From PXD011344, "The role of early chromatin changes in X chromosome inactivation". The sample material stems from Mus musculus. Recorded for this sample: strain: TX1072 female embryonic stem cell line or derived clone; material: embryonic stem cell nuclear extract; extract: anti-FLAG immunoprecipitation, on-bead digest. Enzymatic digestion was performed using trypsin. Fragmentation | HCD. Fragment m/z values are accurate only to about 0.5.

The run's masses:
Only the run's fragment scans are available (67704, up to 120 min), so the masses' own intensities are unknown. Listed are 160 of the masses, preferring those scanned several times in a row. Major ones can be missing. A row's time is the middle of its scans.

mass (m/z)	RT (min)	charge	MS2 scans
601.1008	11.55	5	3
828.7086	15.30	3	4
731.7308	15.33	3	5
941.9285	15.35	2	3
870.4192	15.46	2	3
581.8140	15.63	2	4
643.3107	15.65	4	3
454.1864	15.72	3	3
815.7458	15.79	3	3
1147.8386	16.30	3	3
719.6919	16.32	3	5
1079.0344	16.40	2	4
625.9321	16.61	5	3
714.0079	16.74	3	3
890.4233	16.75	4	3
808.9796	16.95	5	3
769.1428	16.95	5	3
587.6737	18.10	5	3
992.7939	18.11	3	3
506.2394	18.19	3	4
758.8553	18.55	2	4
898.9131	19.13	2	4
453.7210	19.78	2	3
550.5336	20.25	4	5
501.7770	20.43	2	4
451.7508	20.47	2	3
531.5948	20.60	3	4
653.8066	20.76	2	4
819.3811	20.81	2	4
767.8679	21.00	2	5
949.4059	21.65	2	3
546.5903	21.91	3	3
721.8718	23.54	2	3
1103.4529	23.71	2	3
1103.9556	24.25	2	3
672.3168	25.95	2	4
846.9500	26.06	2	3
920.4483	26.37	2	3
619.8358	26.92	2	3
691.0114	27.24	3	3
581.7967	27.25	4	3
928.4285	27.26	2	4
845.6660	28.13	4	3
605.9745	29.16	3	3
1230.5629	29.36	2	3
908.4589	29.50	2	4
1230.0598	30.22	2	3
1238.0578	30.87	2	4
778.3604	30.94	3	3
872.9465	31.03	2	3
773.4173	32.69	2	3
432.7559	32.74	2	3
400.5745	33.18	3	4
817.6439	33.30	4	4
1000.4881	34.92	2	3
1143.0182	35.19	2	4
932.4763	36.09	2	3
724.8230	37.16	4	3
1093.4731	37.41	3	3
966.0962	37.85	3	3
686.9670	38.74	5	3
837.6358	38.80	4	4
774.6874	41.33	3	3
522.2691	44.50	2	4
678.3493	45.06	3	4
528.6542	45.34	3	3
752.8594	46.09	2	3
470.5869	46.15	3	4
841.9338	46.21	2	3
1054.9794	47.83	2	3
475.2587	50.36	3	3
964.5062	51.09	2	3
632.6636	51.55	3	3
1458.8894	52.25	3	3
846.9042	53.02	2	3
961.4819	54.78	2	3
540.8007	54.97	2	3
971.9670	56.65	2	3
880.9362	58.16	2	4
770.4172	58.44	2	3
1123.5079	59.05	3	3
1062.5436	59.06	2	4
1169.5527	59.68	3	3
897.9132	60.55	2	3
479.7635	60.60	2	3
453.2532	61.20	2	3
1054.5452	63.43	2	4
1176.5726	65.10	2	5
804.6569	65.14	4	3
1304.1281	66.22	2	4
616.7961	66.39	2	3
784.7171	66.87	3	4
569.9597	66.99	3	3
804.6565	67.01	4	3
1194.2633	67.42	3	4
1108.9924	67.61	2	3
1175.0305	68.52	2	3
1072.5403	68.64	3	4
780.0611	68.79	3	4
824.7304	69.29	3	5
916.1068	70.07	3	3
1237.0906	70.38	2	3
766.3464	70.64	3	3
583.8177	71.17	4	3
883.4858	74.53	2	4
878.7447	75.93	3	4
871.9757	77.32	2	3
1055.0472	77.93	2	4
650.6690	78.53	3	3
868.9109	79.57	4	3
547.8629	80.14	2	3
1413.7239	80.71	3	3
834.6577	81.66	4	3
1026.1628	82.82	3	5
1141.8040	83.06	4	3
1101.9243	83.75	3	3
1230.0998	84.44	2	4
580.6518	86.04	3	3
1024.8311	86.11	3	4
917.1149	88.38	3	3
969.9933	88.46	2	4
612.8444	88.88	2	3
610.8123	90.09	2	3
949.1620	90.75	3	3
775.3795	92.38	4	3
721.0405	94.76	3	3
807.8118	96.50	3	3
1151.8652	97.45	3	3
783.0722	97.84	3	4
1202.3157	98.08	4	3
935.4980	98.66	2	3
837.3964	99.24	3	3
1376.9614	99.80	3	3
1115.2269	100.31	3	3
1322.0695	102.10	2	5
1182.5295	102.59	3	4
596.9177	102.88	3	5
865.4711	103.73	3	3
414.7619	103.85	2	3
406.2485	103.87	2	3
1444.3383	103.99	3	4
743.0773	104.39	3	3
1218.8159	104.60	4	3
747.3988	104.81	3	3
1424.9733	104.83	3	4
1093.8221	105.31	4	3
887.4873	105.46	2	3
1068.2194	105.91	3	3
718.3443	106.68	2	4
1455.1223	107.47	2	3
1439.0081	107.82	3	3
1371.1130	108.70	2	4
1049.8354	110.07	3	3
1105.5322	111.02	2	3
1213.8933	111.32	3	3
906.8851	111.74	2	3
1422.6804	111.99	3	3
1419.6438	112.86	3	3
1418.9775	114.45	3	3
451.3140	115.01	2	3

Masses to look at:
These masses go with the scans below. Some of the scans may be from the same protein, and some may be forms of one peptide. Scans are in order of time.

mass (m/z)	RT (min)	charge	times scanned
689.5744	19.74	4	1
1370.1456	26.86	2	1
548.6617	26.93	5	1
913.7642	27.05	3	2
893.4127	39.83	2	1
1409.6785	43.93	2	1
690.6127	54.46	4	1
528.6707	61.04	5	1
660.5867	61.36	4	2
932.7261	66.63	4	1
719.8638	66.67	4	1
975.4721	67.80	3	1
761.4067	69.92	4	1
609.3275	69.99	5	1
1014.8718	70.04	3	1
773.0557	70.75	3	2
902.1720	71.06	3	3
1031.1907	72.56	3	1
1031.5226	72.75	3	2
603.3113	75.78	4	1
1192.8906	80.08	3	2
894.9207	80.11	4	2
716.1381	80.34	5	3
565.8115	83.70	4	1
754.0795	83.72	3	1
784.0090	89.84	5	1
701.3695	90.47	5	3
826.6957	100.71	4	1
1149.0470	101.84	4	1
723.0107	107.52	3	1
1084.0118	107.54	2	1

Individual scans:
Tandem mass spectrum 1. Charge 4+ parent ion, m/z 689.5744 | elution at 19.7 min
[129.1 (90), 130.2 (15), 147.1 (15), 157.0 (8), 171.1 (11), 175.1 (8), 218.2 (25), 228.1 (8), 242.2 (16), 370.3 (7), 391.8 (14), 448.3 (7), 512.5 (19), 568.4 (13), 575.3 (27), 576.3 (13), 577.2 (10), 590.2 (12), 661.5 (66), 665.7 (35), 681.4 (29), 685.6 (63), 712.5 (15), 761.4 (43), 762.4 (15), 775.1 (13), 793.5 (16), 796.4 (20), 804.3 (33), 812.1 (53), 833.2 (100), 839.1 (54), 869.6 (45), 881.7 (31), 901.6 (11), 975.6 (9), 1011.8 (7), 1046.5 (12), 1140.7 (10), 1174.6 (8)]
First choice: LKQM[Oxidation]EDEKNSFREQLEEEEEAK [near certain]
From: Myosin-9 (Myh9, Q8VDD5)
Peak identities: y1-H2O 129.1, y1 147.1, y2 218.2, b2 242.2, b3 370.3, y16 3+ 665.7, b6 761.4, b6 isotope 762.4, y19 3+ 796.4, y13 2+ 812.1, y20 3+ 839.1, y14 2+ 869.6, y21 3+ or b14-H2O 2+ 881.7, b16 2+ 1011.8, y17-H2O 2+ 1046.5, b18 2+ 1140.7

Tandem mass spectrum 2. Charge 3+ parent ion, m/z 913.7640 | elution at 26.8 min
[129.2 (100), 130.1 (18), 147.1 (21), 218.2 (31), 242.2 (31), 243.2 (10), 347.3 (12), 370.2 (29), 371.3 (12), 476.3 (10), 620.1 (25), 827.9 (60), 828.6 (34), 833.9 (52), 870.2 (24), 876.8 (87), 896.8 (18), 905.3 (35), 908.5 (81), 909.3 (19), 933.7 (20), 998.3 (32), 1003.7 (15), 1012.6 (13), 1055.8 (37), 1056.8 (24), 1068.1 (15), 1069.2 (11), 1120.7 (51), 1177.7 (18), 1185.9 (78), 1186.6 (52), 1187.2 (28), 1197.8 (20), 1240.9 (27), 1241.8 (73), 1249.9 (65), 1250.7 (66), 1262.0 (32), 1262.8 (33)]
Relative to scan 1, the neutral mass is about 16.00 Da lighter. Shared peaks include scan 1's b2, b3, y1 and y2. Moved by the same mass, divided by the ion's charge: that scan's b16 2+ to 1003.7.
First choice: LKQMEDEKNSFREQLEEEEEAK [near certain]
From: Myosin-9 (Myh9, Q8VDD5)
Peak identities: y1-H2O 129.2, y1 147.1, y2 218.2, b2 242.2, y3 347.3, b3 370.2, y4 476.3, y15 2+ 933.7, y16 2+ 998.3, b16 2+ 1003.7, y17 2+ 1055.8, b17 2+ 1068.1, y19 2+ 1185.9, b10-NH3 1186.6, y20-H2O 2+ or y20-NH3 2+ 1240.9, y20 2+ 1249.9, b20 2+ 1262.0

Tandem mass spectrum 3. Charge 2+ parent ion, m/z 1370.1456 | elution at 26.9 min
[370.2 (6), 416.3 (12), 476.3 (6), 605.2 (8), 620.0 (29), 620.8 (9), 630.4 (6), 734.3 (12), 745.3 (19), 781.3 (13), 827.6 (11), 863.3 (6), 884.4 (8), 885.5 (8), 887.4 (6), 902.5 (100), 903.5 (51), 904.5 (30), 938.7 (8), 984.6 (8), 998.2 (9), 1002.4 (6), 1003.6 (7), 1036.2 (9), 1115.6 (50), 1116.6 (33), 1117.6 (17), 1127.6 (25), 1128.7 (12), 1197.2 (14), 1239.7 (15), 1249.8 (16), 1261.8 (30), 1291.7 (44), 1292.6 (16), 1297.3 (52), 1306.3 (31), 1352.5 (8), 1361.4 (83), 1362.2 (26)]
The same neutral mass as scan 2, at another charge and at about the same time. Shared peaks include that scan's b3, b16 2+, b20 2+, y4, y16 2+ and y20 2+.
First choice: LKQMEDEKNSFREQLEEEEEAK [near certain]
From: Myosin-9 (Myh9, Q8VDD5)
Peak identities: b3 370.2, y4 476.3, y5 605.2, b5 630.4, y6 734.3, b6 745.3, y7 863.3, b8-H2O 984.6, y16 2+ 998.2, b8 1002.4, b16 2+ 1003.6, b19 2+ 1197.2, y20 2+ 1249.8, b20 2+ 1261.8, b21 2+ 1297.3, p-H2O 2+ 1361.4

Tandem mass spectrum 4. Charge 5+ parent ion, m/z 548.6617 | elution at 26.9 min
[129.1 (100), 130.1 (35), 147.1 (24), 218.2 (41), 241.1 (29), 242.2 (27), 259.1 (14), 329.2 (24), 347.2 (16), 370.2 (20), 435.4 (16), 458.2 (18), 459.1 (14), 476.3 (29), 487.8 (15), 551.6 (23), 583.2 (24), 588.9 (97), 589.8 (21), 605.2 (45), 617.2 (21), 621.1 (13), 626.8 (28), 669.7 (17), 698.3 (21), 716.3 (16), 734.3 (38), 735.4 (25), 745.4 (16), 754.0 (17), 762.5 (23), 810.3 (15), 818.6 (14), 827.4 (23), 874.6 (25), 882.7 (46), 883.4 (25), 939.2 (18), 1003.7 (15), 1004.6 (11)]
Same neutral mass as scan 2, in a different charge state and at about the same time. The peaks in common include scan 2's b3, b16 2+, y1, y2, y3 and y4.
First choice: LKQMEDEKNSFREQLEEEEEAK [near certain]
From: Myosin-9 (Myh9, Q8VDD5)
Peak identities: y1-H2O 129.1, y1 147.1, y2 218.2, y3-H2O 329.2, y3 347.2, b3 370.2, y4 476.3, b14 3+ 588.9, y5 605.2, b16 3+ 669.7, y6-H2O 716.3, y6 734.3, b12 2+ 754.0, b13 2+ 818.6, b14 2+ 882.7, b15 2+ 939.2, b16 2+ 1003.7

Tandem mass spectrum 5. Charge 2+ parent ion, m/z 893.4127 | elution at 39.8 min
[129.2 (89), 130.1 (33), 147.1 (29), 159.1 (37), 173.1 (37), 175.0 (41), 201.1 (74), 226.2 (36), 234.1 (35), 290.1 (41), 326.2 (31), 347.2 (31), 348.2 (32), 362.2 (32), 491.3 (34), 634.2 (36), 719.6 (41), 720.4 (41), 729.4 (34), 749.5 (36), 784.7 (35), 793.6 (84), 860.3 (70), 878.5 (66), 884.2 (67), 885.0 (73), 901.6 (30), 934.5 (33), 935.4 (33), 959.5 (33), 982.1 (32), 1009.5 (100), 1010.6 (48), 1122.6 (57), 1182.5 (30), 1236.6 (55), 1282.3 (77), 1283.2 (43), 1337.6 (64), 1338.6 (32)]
First choice: AEFTTNLMEEEEKSK [near certain]
From: Myosin-9 (Myh9, Q8VDD5)
Peak identities: y1-H2O 129.2, y1 147.1, a2 173.1, b2 201.1, y2 234.1, b3 348.2, y3 362.2, y4 491.3, y6 749.5, y13 2+ 793.6, y7 878.5, p-H2O 2+ 884.2, y8 1009.5, y8 isotope 1010.6, y9 1122.6, y10 1236.6, y11 1337.6, y11 isotope 1338.6

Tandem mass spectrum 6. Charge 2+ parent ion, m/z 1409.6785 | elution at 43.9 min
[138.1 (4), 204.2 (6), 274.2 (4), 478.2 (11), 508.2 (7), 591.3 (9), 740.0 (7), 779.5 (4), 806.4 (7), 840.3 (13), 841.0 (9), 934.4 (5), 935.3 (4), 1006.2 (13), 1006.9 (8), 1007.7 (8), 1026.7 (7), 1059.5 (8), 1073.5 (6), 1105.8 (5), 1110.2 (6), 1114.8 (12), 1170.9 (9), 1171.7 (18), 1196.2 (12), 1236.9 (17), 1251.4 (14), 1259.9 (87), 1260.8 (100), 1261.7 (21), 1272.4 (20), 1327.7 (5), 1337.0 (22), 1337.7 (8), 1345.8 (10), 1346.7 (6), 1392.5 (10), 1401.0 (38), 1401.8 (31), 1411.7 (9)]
First choice: EKHLAAENRLTEMETMQSQLMAEK [very likely]
From: Myosin-9 (Myh9, Q8VDD5)
Peak identities: y4 478.2, b4 508.2, y5 591.3, b7 779.5, y7 806.4, y8 934.4, b17 2+ 1006.9, b19 2+ 1114.8, b21 2+ 1236.9, b22 2+ or y22-H2O 2+ 1272.4, p-H2O 2+ 1401.0

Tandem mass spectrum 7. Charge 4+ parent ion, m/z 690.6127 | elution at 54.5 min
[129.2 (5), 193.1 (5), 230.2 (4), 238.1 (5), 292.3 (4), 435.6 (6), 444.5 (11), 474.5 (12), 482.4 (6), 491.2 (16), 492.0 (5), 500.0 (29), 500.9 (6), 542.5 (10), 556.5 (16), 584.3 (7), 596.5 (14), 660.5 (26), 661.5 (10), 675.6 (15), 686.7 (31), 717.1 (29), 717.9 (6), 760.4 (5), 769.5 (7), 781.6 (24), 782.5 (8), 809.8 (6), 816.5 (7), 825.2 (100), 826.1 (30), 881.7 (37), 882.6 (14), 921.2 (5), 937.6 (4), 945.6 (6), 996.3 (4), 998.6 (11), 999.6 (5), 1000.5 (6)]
First choice: KIRELETQISELQEDLESERASR [very likely]
From: Myosin-9 (Myh9, Q8VDD5)
Peak identities: y8 2+ 474.5, b8 2+ 500.0, b9 2+ 556.5, y10 2+ 596.5, y11 2+ 660.5, y12 2+ 717.1, b6 769.5, y13 2+ 781.6, y14 2+ 825.2, y15 2+ 881.7, y16 2+ 945.6, y17 2+ 996.3, b8 998.6, b8 isotope 999.6

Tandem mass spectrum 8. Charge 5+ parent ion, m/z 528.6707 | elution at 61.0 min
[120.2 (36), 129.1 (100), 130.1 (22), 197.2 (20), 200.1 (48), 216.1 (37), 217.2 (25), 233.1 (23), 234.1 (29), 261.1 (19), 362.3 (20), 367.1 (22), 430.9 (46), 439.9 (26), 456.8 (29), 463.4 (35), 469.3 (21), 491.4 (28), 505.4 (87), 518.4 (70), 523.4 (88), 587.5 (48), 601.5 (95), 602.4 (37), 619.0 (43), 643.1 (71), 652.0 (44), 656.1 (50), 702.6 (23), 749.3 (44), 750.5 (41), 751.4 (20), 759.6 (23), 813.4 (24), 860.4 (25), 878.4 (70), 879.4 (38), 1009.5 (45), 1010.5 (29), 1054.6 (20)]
Compared with scan 5, this peptide measures about 853.51 Da heavier. Recurring here: that scan's y2, y3, y4, y6, y7 and y8. Shifted by that mass: that scan's b2 to 1054.6 (b9 here).
First choice: KLLEDRVAEFTTNLMEEEEKSK [near certain]
From: Myosin-9 (Myh9, Q8VDD5)
Peak identities: Imm-F 120.2, y1-H2O 129.1, y2 234.1, y3 362.3, y7 2+ 439.9, b8 2+ 463.4, y4 491.4, y8 2+ 505.4, b10 2+ 601.5, y10 2+ 619.0, b11 2+ 652.0, b12 2+ 702.6, y6 749.3, b13 2+ 759.6, y7-H2O 860.4, y7 878.4, y7 isotope 879.4, y8 1009.5, b9 1054.6

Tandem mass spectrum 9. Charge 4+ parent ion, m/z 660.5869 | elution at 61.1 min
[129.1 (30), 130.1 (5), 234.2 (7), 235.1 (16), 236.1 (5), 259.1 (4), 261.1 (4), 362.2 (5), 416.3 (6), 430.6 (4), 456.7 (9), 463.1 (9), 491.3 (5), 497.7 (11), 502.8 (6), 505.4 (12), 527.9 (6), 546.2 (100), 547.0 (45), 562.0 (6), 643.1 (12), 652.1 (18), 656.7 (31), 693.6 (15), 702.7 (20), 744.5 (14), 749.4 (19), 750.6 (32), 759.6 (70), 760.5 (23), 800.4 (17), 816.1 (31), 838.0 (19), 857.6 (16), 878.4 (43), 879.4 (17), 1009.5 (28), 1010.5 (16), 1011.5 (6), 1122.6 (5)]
The same neutral mass as scan 8, in a different charge state and at about the same time. The peaks in common include scan 8's b13 2+, y2, y3, y4, y6, y7, y8 and y8 2+.
First choice: KLLEDRVAEFTTNLMEEEEKSK [near certain]
From: Myosin-9 (Myh9, Q8VDD5)
Peak identities: y1-H2O 129.1, y2 234.2, y3 362.2, y4 491.3, y8 2+ 505.4, b9 2+ 527.9, y9 2+ 562.0, b11-H2O 2+ 643.1, b11 2+ 652.1, b12-H2O 2+ 693.6, b12 2+ 702.7, y6 749.4, b13-H2O 2+ 750.6, b13 2+ 759.6, y20 3+ 800.4, b14 2+ 816.1, y21 3+ 838.0, y7 878.4, y7 isotope 879.4, y8 1009.5, y9 1122.6

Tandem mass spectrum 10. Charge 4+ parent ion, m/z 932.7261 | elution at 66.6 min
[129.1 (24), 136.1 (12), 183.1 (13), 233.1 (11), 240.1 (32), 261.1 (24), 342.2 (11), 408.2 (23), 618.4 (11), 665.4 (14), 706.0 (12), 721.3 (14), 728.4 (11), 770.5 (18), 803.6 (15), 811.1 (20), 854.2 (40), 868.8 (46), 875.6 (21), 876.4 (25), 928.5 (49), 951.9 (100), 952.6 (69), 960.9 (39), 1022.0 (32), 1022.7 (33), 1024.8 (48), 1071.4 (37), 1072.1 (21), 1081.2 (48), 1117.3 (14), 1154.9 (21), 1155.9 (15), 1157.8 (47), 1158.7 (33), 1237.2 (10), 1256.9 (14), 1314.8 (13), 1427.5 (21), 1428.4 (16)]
First choice: EKPYFPIPEDCTFIQNVPLEDRVRGPKGPEEK [very likely]
From: Heterogeneous nuclear ribonucleoprotein U (Hnrnpu, Q8VEK3)
Peak identities: y1-H2O 129.1, Imm-Y 136.1, b2-H2O 240.1, b5 665.4, y19 3+ 721.3, y15 2+ 854.2, b7 875.6, y23 3+ 876.4, p-H2O 4+ 928.5, y25 3+ 951.9, y17 2+ 960.9, y27 3+ 1022.0, y18 2+ 1024.8, y28 3+ 1071.4, y19 2+ 1081.2, y20 2+ 1154.9, y30 3+ 1157.8, y22 2+ 1256.9, y25 2+ 1427.5

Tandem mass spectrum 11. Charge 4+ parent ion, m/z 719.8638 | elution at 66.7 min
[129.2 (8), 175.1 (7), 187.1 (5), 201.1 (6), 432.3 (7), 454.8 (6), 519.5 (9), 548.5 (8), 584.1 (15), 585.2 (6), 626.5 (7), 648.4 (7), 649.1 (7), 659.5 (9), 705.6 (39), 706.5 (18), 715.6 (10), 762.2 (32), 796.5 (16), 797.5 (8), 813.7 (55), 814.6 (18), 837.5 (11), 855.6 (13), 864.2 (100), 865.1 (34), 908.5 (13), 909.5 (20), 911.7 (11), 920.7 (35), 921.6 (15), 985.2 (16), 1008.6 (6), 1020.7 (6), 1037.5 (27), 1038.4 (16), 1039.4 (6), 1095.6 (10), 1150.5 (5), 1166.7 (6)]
First choice: FSKVEDMAELTCLNEASVLHNLKER [near certain]
From: Myosin-9 (Myh9, Q8VDD5)
Peak identities: y1 175.1, y3 432.3, b8 2+ 454.8, b9 2+ 519.5, y9 2+ 548.5, y10 2+ 584.1, b11 2+ 626.5, y11 2+ 648.4, y5 659.5, y12 2+ 705.6, p-H2O 4+ 715.6, y13 2+ 762.2, y6 796.5, y6 isotope 797.5, y14 2+ 813.7, b7 837.5, y15 2+ 864.2, b8 908.5, y7 909.5, y16-H2O 2+ 911.7, y16 2+ 920.7, y17 2+ 985.2, y8 1008.6, y18 2+ 1020.7, b9 1037.5, b9 isotope 1038.4, y9 1095.6, b10 1150.5, y10 1166.7

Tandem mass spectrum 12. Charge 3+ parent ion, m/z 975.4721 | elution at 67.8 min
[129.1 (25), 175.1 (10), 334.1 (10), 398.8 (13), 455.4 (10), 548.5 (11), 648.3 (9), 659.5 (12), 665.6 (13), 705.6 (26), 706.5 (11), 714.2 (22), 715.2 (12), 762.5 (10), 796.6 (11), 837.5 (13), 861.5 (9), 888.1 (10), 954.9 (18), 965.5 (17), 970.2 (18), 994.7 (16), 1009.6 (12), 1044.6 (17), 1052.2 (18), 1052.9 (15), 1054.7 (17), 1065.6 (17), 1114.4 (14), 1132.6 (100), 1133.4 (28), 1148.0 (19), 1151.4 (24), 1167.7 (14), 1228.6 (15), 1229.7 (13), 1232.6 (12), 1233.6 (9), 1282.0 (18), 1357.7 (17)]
Against scan 11, this peptide measures about 47.97 Da heavier. The peaks in common include that scan's y1, y5, y6, y9 2+, y11 2+ and y12 2+. Moved by the same mass, divided by the ion's charge: scan 11's y15 2+ to 888.1, y18 2+ to 1044.6.
First choice: FSKVEDMAELTC[Trioxidation]LNEASVLHNLKER [very likely]
From: Myosin-9 (Myh9, Q8VDD5)
Peak identities: y1 175.1, y6 2+ 398.8, y9 2+ 548.5, y11 2+ 648.3, y5 659.5, y12 2+ 705.6, y6 796.6, y14 2+ or b7 837.5, y15 2+ 888.1, y18 2+ 1044.6, b10-H2O 1132.6, b10-H2O isotope 1133.4, y20 2+ 1167.7, y22 2+ 1282.0

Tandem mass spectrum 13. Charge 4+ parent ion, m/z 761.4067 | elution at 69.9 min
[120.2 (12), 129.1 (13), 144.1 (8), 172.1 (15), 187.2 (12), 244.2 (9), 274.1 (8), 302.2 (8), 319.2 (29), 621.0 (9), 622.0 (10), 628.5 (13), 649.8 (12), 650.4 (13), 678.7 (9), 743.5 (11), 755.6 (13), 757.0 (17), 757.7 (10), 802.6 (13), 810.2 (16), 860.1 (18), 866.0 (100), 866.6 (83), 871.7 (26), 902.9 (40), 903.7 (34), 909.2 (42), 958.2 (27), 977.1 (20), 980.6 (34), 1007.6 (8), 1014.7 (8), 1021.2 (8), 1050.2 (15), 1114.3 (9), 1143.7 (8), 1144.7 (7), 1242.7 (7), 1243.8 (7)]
First choice: NGFEPASLKEEVGEEAIVELVENGKKVK [near certain]
From: Myosin-9 (Myh9, Q8VDD5)
Peak identities: Imm-F 120.2, y1-H2O 129.1, a2 144.1, b2 172.1, b3-NH3 302.2, b3 319.2, y11 2+ 622.0, y12 2+ 678.7, y20 3+ 743.5, p-H2O 4+ 757.0, y7 802.6, y22 3+ 810.2, y24 3+ 866.0, y16 2+ 871.7, y25 3+ 909.2, y26 3+ 958.2, y9 1014.7, y19 2+ 1050.2, y20 2+ 1114.3, y10 1143.7, y10 isotope 1144.7

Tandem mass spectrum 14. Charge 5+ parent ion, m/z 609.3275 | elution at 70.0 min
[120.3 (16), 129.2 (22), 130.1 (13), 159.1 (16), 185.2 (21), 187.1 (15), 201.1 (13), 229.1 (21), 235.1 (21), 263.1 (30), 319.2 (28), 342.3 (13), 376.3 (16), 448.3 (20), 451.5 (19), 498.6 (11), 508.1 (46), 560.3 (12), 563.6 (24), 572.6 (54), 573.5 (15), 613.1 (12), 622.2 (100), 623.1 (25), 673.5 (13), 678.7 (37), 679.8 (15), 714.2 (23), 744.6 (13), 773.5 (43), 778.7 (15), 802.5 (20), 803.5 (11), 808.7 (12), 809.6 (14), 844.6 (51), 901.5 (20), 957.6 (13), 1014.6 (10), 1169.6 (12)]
The same neutral mass as scan 13, at another charge and at about the same time. Recurring here: that scan's b3, y7, y9, y11 2+ and y12 2+.
First choice: NGFEPASLKEEVGEEAIVELVENGKKVK [near certain]
From: Myosin-9 (Myh9, Q8VDD5)
Peak identities: Imm-F 120.3, y1-H2O 129.2, y2-NH3 229.1, b3 319.2, b4 448.3, y8 2+ 451.5, y9 2+ 508.1, y10 2+ 572.6, y11 2+ 622.2, y6 673.5, y12 2+ 678.7, y13 2+ 714.2, b14 2+ 744.6, y14 2+ 778.7, y7 802.5, y7 isotope 803.5, b16 2+ 844.6, y8 901.5, y9 1014.6

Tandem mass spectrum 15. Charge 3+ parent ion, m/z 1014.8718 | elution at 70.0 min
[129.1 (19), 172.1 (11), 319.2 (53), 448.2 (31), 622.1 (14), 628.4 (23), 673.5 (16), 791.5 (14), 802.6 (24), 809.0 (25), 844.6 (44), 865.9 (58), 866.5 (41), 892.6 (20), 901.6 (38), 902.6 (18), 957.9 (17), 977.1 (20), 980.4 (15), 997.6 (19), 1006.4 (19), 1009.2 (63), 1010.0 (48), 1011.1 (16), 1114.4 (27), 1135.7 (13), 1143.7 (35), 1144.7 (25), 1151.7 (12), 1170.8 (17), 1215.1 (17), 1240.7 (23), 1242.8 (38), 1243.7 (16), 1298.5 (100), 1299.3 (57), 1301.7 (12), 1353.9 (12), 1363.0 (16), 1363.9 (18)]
The same neutral mass as scan 13, at another charge and at about the same time. Recurring here: scan 13's b2, b3, y7, y10, y11 2+, y20 2+, y24 3+ and y26 3+.
First choice: NGFEPASLKEEVGEEAIVELVENGKKVK [very likely]
From: Myosin-9 (Myh9, Q8VDD5)
Peak identities: y1-H2O 129.1, b2 172.1, b3 319.2, b4 448.2, y11 2+ 622.1, y6 673.5, y7 802.6, b15 2+ 809.0, b16 2+ 844.6, y24 3+ 865.9, y8 901.6, y8 isotope 902.6, y26 3+ 957.9, y9-NH3 997.6, b19-H2O 2+ or b19-NH3 2+ 1006.4, p-H2O 3+ 1009.2, y20 2+ 1114.4, y10 1143.7, y10 isotope 1144.7, y21 2+ 1170.8, y11 1242.8, y11 isotope 1243.7, y24 2+ 1298.5, b12 1301.7, y25-H2O 2+ 1353.9, y25 2+ 1363.0

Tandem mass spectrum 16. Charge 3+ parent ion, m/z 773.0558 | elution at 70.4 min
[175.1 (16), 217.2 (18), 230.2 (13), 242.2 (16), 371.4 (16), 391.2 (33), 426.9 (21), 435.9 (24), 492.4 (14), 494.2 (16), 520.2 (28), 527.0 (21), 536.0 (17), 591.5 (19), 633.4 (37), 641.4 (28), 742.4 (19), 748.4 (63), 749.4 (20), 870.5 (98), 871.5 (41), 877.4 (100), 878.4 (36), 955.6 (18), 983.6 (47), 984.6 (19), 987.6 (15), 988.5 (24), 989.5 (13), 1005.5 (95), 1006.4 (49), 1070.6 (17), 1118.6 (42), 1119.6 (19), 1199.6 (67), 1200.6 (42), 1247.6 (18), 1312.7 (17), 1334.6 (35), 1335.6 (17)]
First choice: IRELETQISELQEDLESER [near certain]
From: Myosin-9 (Myh9, Q8VDD5)
Peak identities: y1 175.1, a2 242.2, y3 391.2, b7-H2O 2+ 426.9, b7 2+ 435.9, b8 2+ 492.4, b4-H2O or y8-H2O 2+ 494.2, y4 520.2, b9-H2O 2+ 527.0, b9 2+ 536.0, b10-H2O 2+ 591.5, y5 633.4, b5 641.4, b6 742.4, y6 748.4, y6 isotope 749.4, b7 870.5, b7 isotope 871.5, y7 877.4, y7 isotope 878.4, a8 or b16-NH3 2+ 955.6, b8 983.6, b8 isotope 984.6, y8-NH3 988.5, y8-NH3 isotope 989.5, y8 1005.5, y8 isotope 1006.4, b9 1070.6, y9 1118.6, y9 isotope 1119.6, b10 1199.6, b10 isotope 1200.6, y10 1247.6, b11 1312.7, y11 1334.6, y11 isotope 1335.6

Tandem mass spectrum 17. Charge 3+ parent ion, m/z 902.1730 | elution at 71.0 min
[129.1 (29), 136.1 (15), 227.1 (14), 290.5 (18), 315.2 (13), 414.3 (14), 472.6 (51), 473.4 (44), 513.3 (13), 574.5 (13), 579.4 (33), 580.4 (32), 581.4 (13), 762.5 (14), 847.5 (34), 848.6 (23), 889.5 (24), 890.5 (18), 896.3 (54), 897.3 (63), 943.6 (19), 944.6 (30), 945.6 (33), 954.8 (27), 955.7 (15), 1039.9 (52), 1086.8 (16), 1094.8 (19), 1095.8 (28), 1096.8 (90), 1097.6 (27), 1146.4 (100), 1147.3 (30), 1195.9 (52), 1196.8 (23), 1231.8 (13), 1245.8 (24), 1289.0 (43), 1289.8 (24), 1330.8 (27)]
First choice: KSVVVNGIDLLENVPPRTENELLR [very likely]
From: Coronin-2B (Coro2b, Q8BH44)
Peak identities: b3 315.2, b4 414.3, p-H2O 3+ 896.3, y15 2+ 897.3, y16-H2O 2+ 945.6, y16 2+ 954.8, y18 2+ 1039.9, y19 2+ 1096.8, y20 2+ 1146.4, y21 2+ 1195.9, y23 2+ 1289.0

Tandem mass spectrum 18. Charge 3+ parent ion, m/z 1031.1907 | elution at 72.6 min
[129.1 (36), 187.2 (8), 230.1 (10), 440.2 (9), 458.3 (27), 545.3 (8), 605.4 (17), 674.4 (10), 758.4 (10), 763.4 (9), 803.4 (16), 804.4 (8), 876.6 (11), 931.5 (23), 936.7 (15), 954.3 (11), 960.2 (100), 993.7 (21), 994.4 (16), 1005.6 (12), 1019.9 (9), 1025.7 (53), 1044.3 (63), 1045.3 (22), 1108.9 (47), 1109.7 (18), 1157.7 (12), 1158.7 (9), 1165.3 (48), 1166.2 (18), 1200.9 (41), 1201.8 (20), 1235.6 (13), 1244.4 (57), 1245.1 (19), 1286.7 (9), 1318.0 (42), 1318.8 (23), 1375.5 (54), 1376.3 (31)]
First choice: LTKDFSALESQLQDTQELLQEENRQK [near certain]
From: Myosin-9 (Myh9, Q8VDD5)
Peak identities: y1-H2O 129.1, a2 187.2, b4 2+ 230.1, b4-H2O 440.2, b4 458.3, y4 545.3, b5 605.4, y5 674.4, y12 2+ 758.4, b7 763.4, y6 803.4, y6 isotope 804.4, b8 876.6, y7 931.5, y15 2+ 936.7, y24 3+ 960.2, y25 3+ 993.7, b9 1005.6, y17 2+ 1044.3, y18 2+ 1108.9, y9 1157.7, y9 isotope 1158.7, y19 2+ 1165.3, y20 2+ 1200.9, y21 2+ 1244.4, y10 1286.7, y22 2+ 1318.0, y23 2+ 1375.5

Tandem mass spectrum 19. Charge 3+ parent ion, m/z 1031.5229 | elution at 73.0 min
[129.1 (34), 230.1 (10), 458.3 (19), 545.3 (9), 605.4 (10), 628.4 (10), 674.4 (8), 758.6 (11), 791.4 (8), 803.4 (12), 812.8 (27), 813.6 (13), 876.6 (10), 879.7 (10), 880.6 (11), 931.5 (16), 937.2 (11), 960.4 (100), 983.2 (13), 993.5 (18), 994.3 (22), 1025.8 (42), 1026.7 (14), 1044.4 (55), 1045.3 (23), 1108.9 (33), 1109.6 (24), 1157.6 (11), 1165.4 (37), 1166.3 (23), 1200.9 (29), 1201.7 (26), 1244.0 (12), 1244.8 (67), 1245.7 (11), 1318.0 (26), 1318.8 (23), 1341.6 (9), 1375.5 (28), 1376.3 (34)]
First choice: LTKDFSALESQLQDTQELLQEENRQK as its M+1 isotope [likely]; alternatively LTKDFSALESQLQ[Deamidated]DTQELLQEENRQK [long shot]
From: Myosin-9 (Myh9, Q8VDD5), if the peptide is right
Peak identities (first sequence): y1-H2O 129.1, b4 458.3, y4 545.3, b5 605.4, y5 674.4, y12 2+ 758.6, y6 803.4, b8 876.6, y14 2+ 879.7, y7 931.5, y25 3+ 993.5, y8 or y17 2+ 1044.4, y18 2+ 1108.9, y9 1157.6, y19 2+ 1165.4, y20 2+ or b21-H2O 2+ 1200.9, y21 2+ 1244.0, y22 2+ 1318.0, y23 2+ 1375.5

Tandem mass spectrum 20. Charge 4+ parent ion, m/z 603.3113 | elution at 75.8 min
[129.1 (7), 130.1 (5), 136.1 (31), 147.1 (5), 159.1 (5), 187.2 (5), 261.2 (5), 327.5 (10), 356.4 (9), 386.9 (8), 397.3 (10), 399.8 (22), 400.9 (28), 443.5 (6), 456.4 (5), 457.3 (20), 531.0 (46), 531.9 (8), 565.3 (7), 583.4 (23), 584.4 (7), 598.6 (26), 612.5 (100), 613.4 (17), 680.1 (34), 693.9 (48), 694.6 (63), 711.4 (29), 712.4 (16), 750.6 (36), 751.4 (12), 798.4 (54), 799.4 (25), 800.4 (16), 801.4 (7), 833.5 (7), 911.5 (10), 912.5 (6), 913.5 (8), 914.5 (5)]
First choice: EERTFHIFYYLLSGAGEHLK [near certain]
From: Myosin-9 (Myh9, Q8VDD5)
Peak identities: y1-H2O 129.1, Imm-Y 136.1, y1 147.1, y7 2+ 356.4, y3 397.3, y8 2+ 399.8, b6 2+ 400.9, y9 2+ 456.4, b7 2+ 457.3, b8 2+ 531.0, y5-H2O 565.3, y5 583.4, y5 isotope 584.4, b9 2+ 612.5, b10 2+ 693.9, y7 711.4, y7 isotope 712.4, b11 2+ 750.6, y8 798.4, y8 isotope 799.4, y9 911.5, y9 isotope 912.5, b7 913.5

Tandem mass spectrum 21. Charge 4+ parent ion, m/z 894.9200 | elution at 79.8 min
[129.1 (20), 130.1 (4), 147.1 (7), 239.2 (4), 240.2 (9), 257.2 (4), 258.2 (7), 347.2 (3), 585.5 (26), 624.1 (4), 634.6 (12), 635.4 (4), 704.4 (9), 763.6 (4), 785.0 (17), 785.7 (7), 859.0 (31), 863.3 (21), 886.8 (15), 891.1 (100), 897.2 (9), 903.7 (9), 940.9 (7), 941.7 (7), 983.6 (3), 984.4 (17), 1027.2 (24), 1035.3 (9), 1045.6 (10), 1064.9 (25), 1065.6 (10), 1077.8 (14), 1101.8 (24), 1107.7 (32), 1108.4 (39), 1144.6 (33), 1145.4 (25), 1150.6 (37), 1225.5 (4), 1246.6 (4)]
First choice: KQELEEICHDLEARVEEEEERCQYLQAEK [near certain]
From: Myosin-9 (Myh9, Q8VDD5)
Peak identities: y1-H2O or b2 2+ 129.1, y1 147.1, b2-H2O 239.2, b2-NH3 240.2, b2 257.2, y2-H2O 258.2, y3 347.2, y10 2+ 634.6, y17 3+ 704.4, y12 2+ 763.6, y19 3+ 785.0, b15 2+ or y22-H2O 3+ 897.2, y23 3+ 940.9, y26 3+ 1064.9, b26 3+ 1077.8, y27 3+ 1107.7, y28 3+ 1150.6, b10 1225.5

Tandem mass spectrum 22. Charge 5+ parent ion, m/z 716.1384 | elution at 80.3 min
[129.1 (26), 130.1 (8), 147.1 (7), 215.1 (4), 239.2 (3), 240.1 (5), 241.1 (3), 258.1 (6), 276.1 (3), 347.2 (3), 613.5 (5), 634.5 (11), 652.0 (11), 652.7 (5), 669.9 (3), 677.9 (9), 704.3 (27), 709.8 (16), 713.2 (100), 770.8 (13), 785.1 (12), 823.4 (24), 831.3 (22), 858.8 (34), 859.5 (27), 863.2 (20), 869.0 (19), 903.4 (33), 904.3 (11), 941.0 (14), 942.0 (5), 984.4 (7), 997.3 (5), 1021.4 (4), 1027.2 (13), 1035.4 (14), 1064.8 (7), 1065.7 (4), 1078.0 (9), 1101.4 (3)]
Same neutral mass as scan 21, in a different charge state and at about the same time. The peaks in common include that scan's y1, y3, y10 2+, y17 3+, y19 3+, y23 3+ and y26 3+.
First choice: KQELEEICHDLEARVEEEEERCQYLQAEK [near certain]
From: Myosin-9 (Myh9, Q8VDD5)
Peak identities: y1-H2O or b2 2+ 129.1, y1 147.1, b2-H2O 239.2, b2-NH3 240.1, y2-H2O 258.1, y2 276.1, y3 347.2, b10 2+ 613.5, y10 2+ 634.5, b11 2+ 669.9, y17 3+ 704.3, b19 3+ 770.8, y19 3+ 785.1, y20 3+ 823.4, y21 3+ 869.0, y22 3+ 903.4, y23 3+ 941.0, b24 3+ 997.3, y26 3+ 1064.8

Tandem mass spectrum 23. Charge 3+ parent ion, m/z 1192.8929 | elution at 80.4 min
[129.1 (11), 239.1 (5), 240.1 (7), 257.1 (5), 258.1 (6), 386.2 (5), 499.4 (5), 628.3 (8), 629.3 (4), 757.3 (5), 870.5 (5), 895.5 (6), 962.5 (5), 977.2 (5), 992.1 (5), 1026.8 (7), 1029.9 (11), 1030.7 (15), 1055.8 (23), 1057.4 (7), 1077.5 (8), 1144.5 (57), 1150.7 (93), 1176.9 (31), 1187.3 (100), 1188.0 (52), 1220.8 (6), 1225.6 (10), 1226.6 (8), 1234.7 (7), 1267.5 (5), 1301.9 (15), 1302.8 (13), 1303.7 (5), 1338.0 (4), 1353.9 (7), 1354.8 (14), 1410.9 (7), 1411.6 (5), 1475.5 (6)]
Same neutral mass as scan 21, in a different charge state. Recurring here: scan 21's b2, b10 and b26 3+.
First choice: KQELEEICHDLEARVEEEEERCQYLQAEK [very likely]
From: Myosin-9 (Myh9, Q8VDD5)
Peak identities: y1-H2O or b2 2+ 129.1, b2-H2O 239.1, b2-NH3 240.1, b2 257.1, y2-H2O 258.1, b3 386.2, b4 499.4, b5 628.3, b5 isotope 629.3, b6 757.3, b7 870.5, y17 2+ 1055.8, b26 3+ 1077.5, b28 3+ 1144.5, y19 2+ 1176.9, p-H2O 3+ 1187.3, b10 1225.6, b10 isotope 1226.6, y10 1267.5, y23 2+ 1410.9, y24 2+ 1475.5

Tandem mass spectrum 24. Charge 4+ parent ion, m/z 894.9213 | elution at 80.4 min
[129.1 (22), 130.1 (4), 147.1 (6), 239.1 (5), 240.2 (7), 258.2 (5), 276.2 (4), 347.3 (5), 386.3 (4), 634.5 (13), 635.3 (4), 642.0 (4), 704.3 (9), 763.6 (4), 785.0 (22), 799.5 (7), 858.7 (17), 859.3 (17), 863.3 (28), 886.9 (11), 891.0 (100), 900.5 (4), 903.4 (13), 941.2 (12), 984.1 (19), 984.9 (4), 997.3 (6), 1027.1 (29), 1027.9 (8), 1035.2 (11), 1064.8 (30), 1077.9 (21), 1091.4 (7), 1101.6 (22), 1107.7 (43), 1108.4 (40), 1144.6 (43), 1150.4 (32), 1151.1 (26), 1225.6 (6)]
Same neutral mass as scan 22, at another charge and at about the same time. Shared peaks include that scan's y2, y3, y10 2+, y17 3+, y19 3+, y22 3+, y23 3+ and y26 3+.
First choice: KQELEEICHDLEARVEEEEERCQYLQAEK [near certain]
From: Myosin-9 (Myh9, Q8VDD5)
Peak identities: y1-H2O or b2 2+ 129.1, y1 147.1, b2-H2O 239.1, b2-NH3 240.2, y2-H2O 258.2, y2 276.2, y3 347.3, b3 386.3, y10 2+ 634.5, b16 3+ 642.0, y17 3+ 704.3, y12 2+ 763.6, y19 3+ 785.0, y22 3+ 903.4, y23 3+ 941.2, y24 3+ 984.1, b24 3+ 997.3, b25 3+ 1035.2, y26 3+ 1064.8, b26 3+ 1077.9, b18 2+ 1091.4, b27 3+ or y27-H2O 3+ 1101.6, y27 3+ 1107.7, b28 3+ 1144.6, y28 3+ 1150.4, b10 1225.6

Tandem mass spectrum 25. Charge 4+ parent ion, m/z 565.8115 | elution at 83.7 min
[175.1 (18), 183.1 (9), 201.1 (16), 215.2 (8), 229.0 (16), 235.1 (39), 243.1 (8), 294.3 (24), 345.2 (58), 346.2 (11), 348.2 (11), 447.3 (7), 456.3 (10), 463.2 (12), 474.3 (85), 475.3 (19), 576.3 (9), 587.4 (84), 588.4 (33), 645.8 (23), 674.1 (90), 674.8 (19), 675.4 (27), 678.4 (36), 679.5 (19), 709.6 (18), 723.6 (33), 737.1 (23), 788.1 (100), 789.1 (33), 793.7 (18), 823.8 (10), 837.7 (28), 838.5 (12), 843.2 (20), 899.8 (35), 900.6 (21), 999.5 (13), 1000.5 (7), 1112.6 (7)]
First choice: LDPHLVLDQLRCNGVLEGIR [near certain]
From: Myosin-9 (Myh9, Q8VDD5) (or a close relative)
Peak identities: y1 175.1, a2 201.1, b2 229.0, y5 2+ 294.3, y3 345.2, y12-H2O 3+ 447.3, y4-H2O 456.3, b4 463.2, y4 474.3, y4 isotope 475.3, b5 576.3, y5 587.4, y5 isotope 588.4, y17 3+ 645.8, b6 675.4, y18 3+ 678.4, y13 2+ 737.1, b14 2+ 788.1, y14 2+ 793.7, b15 2+ 837.7, y15 2+ 843.2, y16 2+ 899.8

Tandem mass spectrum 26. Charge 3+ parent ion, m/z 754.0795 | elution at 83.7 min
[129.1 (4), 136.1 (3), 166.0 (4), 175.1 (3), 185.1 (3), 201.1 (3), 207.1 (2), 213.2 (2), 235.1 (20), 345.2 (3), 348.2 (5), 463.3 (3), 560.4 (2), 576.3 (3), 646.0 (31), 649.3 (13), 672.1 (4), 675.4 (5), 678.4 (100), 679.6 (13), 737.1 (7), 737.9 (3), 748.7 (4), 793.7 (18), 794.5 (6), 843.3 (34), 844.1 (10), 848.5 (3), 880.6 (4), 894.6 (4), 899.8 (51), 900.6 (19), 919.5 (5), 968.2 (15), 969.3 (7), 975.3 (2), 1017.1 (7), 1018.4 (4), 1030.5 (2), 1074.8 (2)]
Same neutral mass as scan 25, in a different charge state and at about the same time. Recurring here: that scan's y1, y3, y13 2+, y14 2+, y15 2+, y16 2+, y17 3+ and y18 3+.
First choice: LDPHLVLDQLRCNGVLEGIR [very likely]
From: Myosin-9 (Myh9, Q8VDD5) (or a close relative)
Peak identities: y1 175.1, a2 201.1, y3 345.2, b4 463.3, b5 576.3, y17 3+ 646.0, b6 675.4, y18 3+ 678.4, y13 2+ 737.1, y14 2+ 793.7, y15 2+ 843.3, y16 2+ 899.8, y17 2+ 968.2

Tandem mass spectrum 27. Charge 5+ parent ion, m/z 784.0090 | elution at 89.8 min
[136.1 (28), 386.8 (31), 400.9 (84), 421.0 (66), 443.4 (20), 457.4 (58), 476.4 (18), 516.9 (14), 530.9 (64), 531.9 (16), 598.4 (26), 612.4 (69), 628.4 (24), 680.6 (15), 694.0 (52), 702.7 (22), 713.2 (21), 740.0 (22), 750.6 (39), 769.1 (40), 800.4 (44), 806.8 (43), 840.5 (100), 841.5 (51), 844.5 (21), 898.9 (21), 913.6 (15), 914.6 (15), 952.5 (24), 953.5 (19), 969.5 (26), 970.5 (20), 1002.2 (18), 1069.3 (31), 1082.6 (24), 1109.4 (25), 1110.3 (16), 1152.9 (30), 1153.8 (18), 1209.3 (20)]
Compared with scan 20, the neutral mass is about 1505.79 Da heavier. Recurring here: scan 20's b6 2+, b7, b7 2+, b8 2+, b9 2+, b10 2+ and b11 2+. Shifted by that mass, divided by the ion's charge: that scan's y7 2+ to 1109.4 (y19 2+ here), y8 2+ to 1152.9 (y20 2+ here), y9 2+ to 1209.3 (y21 2+ here).
First choice: EERTFHIFYYLLSGAGEHLKTDLLLEPYNKYR [very likely]
From: Myosin-9 (Myh9, Q8VDD5)
Peak identities: Imm-Y 136.1, b6 2+ 400.9, y6 2+ 421.0, b7 2+ 457.4, b8 2+ 530.9, y9 2+ 598.4, b9 2+ 612.4, b10 2+ 694.0, y19 3+ 740.0, b11 2+ 750.6, y20 3+ 769.1, b6 800.4, y21 3+ or b12 2+ 806.8, y6 840.5, y6 isotope 841.5, y22 3+ 844.5, y23 3+ 898.9, b7 913.6, b15 2+ 914.6, y7-NH3 or y15 2+ 952.5, y7 969.5, y7 isotope 970.5, y25 3+ 1002.2, y8 1082.6, y19 2+ 1109.4, y20 2+ 1152.9, y21 2+ 1209.3

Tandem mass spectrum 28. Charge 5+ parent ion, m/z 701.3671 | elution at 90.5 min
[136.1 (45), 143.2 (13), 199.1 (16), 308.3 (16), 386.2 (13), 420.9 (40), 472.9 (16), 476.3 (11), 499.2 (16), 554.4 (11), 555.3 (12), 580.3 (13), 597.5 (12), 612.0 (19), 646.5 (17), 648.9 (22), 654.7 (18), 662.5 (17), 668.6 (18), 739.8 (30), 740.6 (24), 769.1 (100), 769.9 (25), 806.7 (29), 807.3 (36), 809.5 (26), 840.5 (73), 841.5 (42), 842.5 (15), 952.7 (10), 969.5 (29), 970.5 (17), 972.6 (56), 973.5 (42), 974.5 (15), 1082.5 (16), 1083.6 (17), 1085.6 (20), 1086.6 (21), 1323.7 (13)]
First choice: not identified

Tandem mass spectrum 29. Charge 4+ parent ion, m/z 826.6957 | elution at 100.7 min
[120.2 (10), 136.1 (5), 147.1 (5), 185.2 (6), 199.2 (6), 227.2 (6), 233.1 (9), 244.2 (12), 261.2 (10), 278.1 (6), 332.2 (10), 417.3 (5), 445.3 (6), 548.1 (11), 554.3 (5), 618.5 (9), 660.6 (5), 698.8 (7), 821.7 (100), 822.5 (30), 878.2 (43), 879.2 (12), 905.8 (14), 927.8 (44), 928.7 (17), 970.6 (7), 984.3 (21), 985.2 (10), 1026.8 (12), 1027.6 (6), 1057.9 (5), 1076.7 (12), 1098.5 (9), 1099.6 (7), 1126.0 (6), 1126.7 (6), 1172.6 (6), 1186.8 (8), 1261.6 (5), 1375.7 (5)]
First choice: FLAIVTESAGGGSFLVIPLEQTGRIEPNYPK [very likely]
From: Coronin-2B (Coro2b, Q8BH44)
Peak identities: Imm-F 120.2, Imm-Y 136.1, y1 147.1, y2-NH3 227.2, a2 233.1, y2 244.2, b2 261.2, b3 332.2, a4 417.3, b4 445.3, y5 618.5, y14 2+ 821.7, y15 2+ 878.2, y16 2+ 927.8, y17 2+ 984.3, y18 2+ 1057.9, b13-H2O 1172.6, y22 2+ 1186.8

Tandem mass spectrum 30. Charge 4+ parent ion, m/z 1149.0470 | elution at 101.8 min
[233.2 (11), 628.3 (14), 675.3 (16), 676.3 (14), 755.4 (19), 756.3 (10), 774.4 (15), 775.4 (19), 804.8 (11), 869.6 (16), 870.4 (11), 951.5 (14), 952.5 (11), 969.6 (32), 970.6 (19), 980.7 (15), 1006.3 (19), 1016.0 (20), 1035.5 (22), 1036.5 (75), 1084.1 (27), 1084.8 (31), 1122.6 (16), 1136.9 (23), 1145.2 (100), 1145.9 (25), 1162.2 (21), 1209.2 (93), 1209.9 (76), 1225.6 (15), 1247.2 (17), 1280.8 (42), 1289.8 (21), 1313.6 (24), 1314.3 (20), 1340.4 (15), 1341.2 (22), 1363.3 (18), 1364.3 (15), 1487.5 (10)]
First choice: FLSNGHVTIPGQQDKDMFQETMEAMRIMGIPEDEQMGLLR [very likely]
From: Myosin-9 (Myh9, Q8VDD5)
Peak identities: a2 233.2, a6 628.3, b7 755.4, b7 isotope 756.3, y20 3+ 774.4, b16 2+ 869.6, b9-H2O 951.5, b9 969.6, b9 isotope 970.6, y17 2+ 980.7, b20 2+ 1136.9, y31 3+ 1209.2, y21 2+ 1225.6, y22 2+ 1289.8, y34 3+ 1313.6, y23 2+ 1363.3

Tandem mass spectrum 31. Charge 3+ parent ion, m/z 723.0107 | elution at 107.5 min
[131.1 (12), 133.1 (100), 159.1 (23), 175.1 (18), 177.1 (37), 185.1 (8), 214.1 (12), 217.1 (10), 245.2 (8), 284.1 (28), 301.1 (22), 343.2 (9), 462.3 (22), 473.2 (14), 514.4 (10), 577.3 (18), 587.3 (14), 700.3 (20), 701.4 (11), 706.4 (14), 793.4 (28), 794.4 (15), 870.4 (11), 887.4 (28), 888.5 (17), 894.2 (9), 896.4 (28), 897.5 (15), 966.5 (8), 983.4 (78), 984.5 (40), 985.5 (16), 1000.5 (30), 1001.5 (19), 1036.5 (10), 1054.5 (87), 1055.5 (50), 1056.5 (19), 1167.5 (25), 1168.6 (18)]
First choice: WNPFIDNIIASCSEDTSVR [near certain]
From: Coronin-2B (Coro2b, Q8BH44)
Peak identities: Imm-W 159.1, y1 175.1, b2-NH3 284.1, b2 301.1, y3-H2O 343.2, y4 462.3, y5 577.3, y6 706.4, y7 793.4, y7 isotope 794.4, b7-NH3 870.4, b7 887.4, b7 isotope 888.5, y8 896.4, y8 isotope 897.5, y9-NH3 966.5, y9 983.4, y9 isotope 984.5, b8 1000.5, b8 isotope 1001.5, y10-H2O 1036.5, y10 1054.5, y10 isotope 1055.5, y11 1167.5, y11 isotope 1168.6

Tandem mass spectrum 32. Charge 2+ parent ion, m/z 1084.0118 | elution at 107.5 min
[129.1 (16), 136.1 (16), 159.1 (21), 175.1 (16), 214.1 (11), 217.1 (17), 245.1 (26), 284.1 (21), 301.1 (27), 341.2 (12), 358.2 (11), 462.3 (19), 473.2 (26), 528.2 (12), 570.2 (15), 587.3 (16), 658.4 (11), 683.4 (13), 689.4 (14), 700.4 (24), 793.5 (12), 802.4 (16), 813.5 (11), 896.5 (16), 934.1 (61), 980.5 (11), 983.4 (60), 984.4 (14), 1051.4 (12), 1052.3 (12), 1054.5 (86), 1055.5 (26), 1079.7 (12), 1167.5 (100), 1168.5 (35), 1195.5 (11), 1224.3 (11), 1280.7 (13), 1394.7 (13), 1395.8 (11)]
The same neutral mass as scan 31, at another charge and at about the same time. The peaks in common include that scan's b2, y1, y4, y7, y8, y9, y10 and y11.
First choice: WNPFIDNIIASCSEDTSVR [near certain]
From: Coronin-2B (Coro2b, Q8BH44)
Peak identities: y1 175.1, b2-NH3 284.1, b2 301.1, y4 462.3, b4-NH3 528.2, b5 658.4, y7 793.5, y8 896.5, y17 2+ 934.1, y9 983.4, y9 isotope 984.4, y10 1054.5, y10 isotope 1055.5, y11 1167.5, y11 isotope 1168.5, y12 1280.7, y13 1394.7, y13 isotope 1395.8

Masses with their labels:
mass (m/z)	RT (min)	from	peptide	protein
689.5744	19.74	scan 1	LKQM[Oxidation]EDEKNSFREQLEEEEEAK	Myh9
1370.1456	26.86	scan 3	LKQMEDEKNSFREQLEEEEEAK	Myh9
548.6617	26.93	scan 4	LKQMEDEKNSFREQLEEEEEAK	Myh9
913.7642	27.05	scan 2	LKQMEDEKNSFREQLEEEEEAK	Myh9
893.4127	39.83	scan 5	AEFTTNLMEEEEKSK	Myh9
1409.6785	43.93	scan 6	EKHLAAENRLTEMETMQSQLMAEK	Myh9
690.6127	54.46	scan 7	KIRELETQISELQEDLESERASR	Myh9
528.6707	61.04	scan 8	KLLEDRVAEFTTNLMEEEEKSK	Myh9
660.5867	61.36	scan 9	KLLEDRVAEFTTNLMEEEEKSK	Myh9
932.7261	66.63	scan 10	EKPYFPIPEDCTFIQNVPLEDRVRGPKGPEEK	Hnrnpu
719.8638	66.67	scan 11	FSKVEDMAELTCLNEASVLHNLKER	Myh9
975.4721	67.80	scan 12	FSKVEDMAELTC[Trioxidation]LNEASVLHNLKER	Myh9
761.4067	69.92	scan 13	NGFEPASLKEEVGEEAIVELVENGKKVK	Myh9
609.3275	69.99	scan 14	NGFEPASLKEEVGEEAIVELVENGKKVK	Myh9
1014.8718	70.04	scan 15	NGFEPASLKEEVGEEAIVELVENGKKVK	Myh9
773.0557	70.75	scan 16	IRELETQISELQEDLESER	Myh9
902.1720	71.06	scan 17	KSVVVNGIDLLENVPPRTENELLR	Coro2b
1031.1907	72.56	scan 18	LTKDFSALESQLQDTQELLQEENRQK	Myh9
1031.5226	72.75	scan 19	LTKDFSALESQLQDTQELLQEENRQK as its M+1 isotope (uncertain)	Myh9, if the peptide is right
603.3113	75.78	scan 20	EERTFHIFYYLLSGAGEHLK	Myh9
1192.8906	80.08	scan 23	KQELEEICHDLEARVEEEEERCQYLQAEK	Myh9
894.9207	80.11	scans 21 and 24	KQELEEICHDLEARVEEEEERCQYLQAEK	Myh9
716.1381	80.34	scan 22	KQELEEICHDLEARVEEEEERCQYLQAEK	Myh9
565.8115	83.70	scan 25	LDPHLVLDQLRCNGVLEGIR	Myh9 (or a close relative)
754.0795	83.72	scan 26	LDPHLVLDQLRCNGVLEGIR	Myh9 (or a close relative)
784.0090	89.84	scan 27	EERTFHIFYYLLSGAGEHLKTDLLLEPYNKYR	Myh9
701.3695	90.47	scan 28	not assigned	-
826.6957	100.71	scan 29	FLAIVTESAGGGSFLVIPLEQTGRIEPNYPK	Coro2b
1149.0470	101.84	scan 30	FLSNGHVTIPGQQDKDMFQETMEAMRIMGIPEDEQMGLLR	Myh9
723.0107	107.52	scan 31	WNPFIDNIIASCSEDTSVR	Coro2b
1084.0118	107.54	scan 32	WNPFIDNIIASCSEDTSVR	Coro2b

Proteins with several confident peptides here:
- Scans 1, 2, 3, 4, 5, 6, 7, 8, 9, 11, 12, 13, 14, 15, 16, 18, 20, 21, 22, 23, 24, 25, 26, 27 and 30: 14 peptides of Myosin-9 (Myh9, Q8VDD5). These scans cover residues 39-66, 80-104, 270-341, 683-702, 859-882, 910-938, 995-1016, 1105-1127, 1299-1324 and 1331-1352 of its 1960 residues. 1 of the peptides could also come from a close relative. Scan 19 may belong here too.
- Scans 17, 29, 31 and 32: 3 peptides of Coronin-2B (Coro2b, Q8BH44). These scans cover residues 52-82, 95-113 and 417-440 of its 480 residues.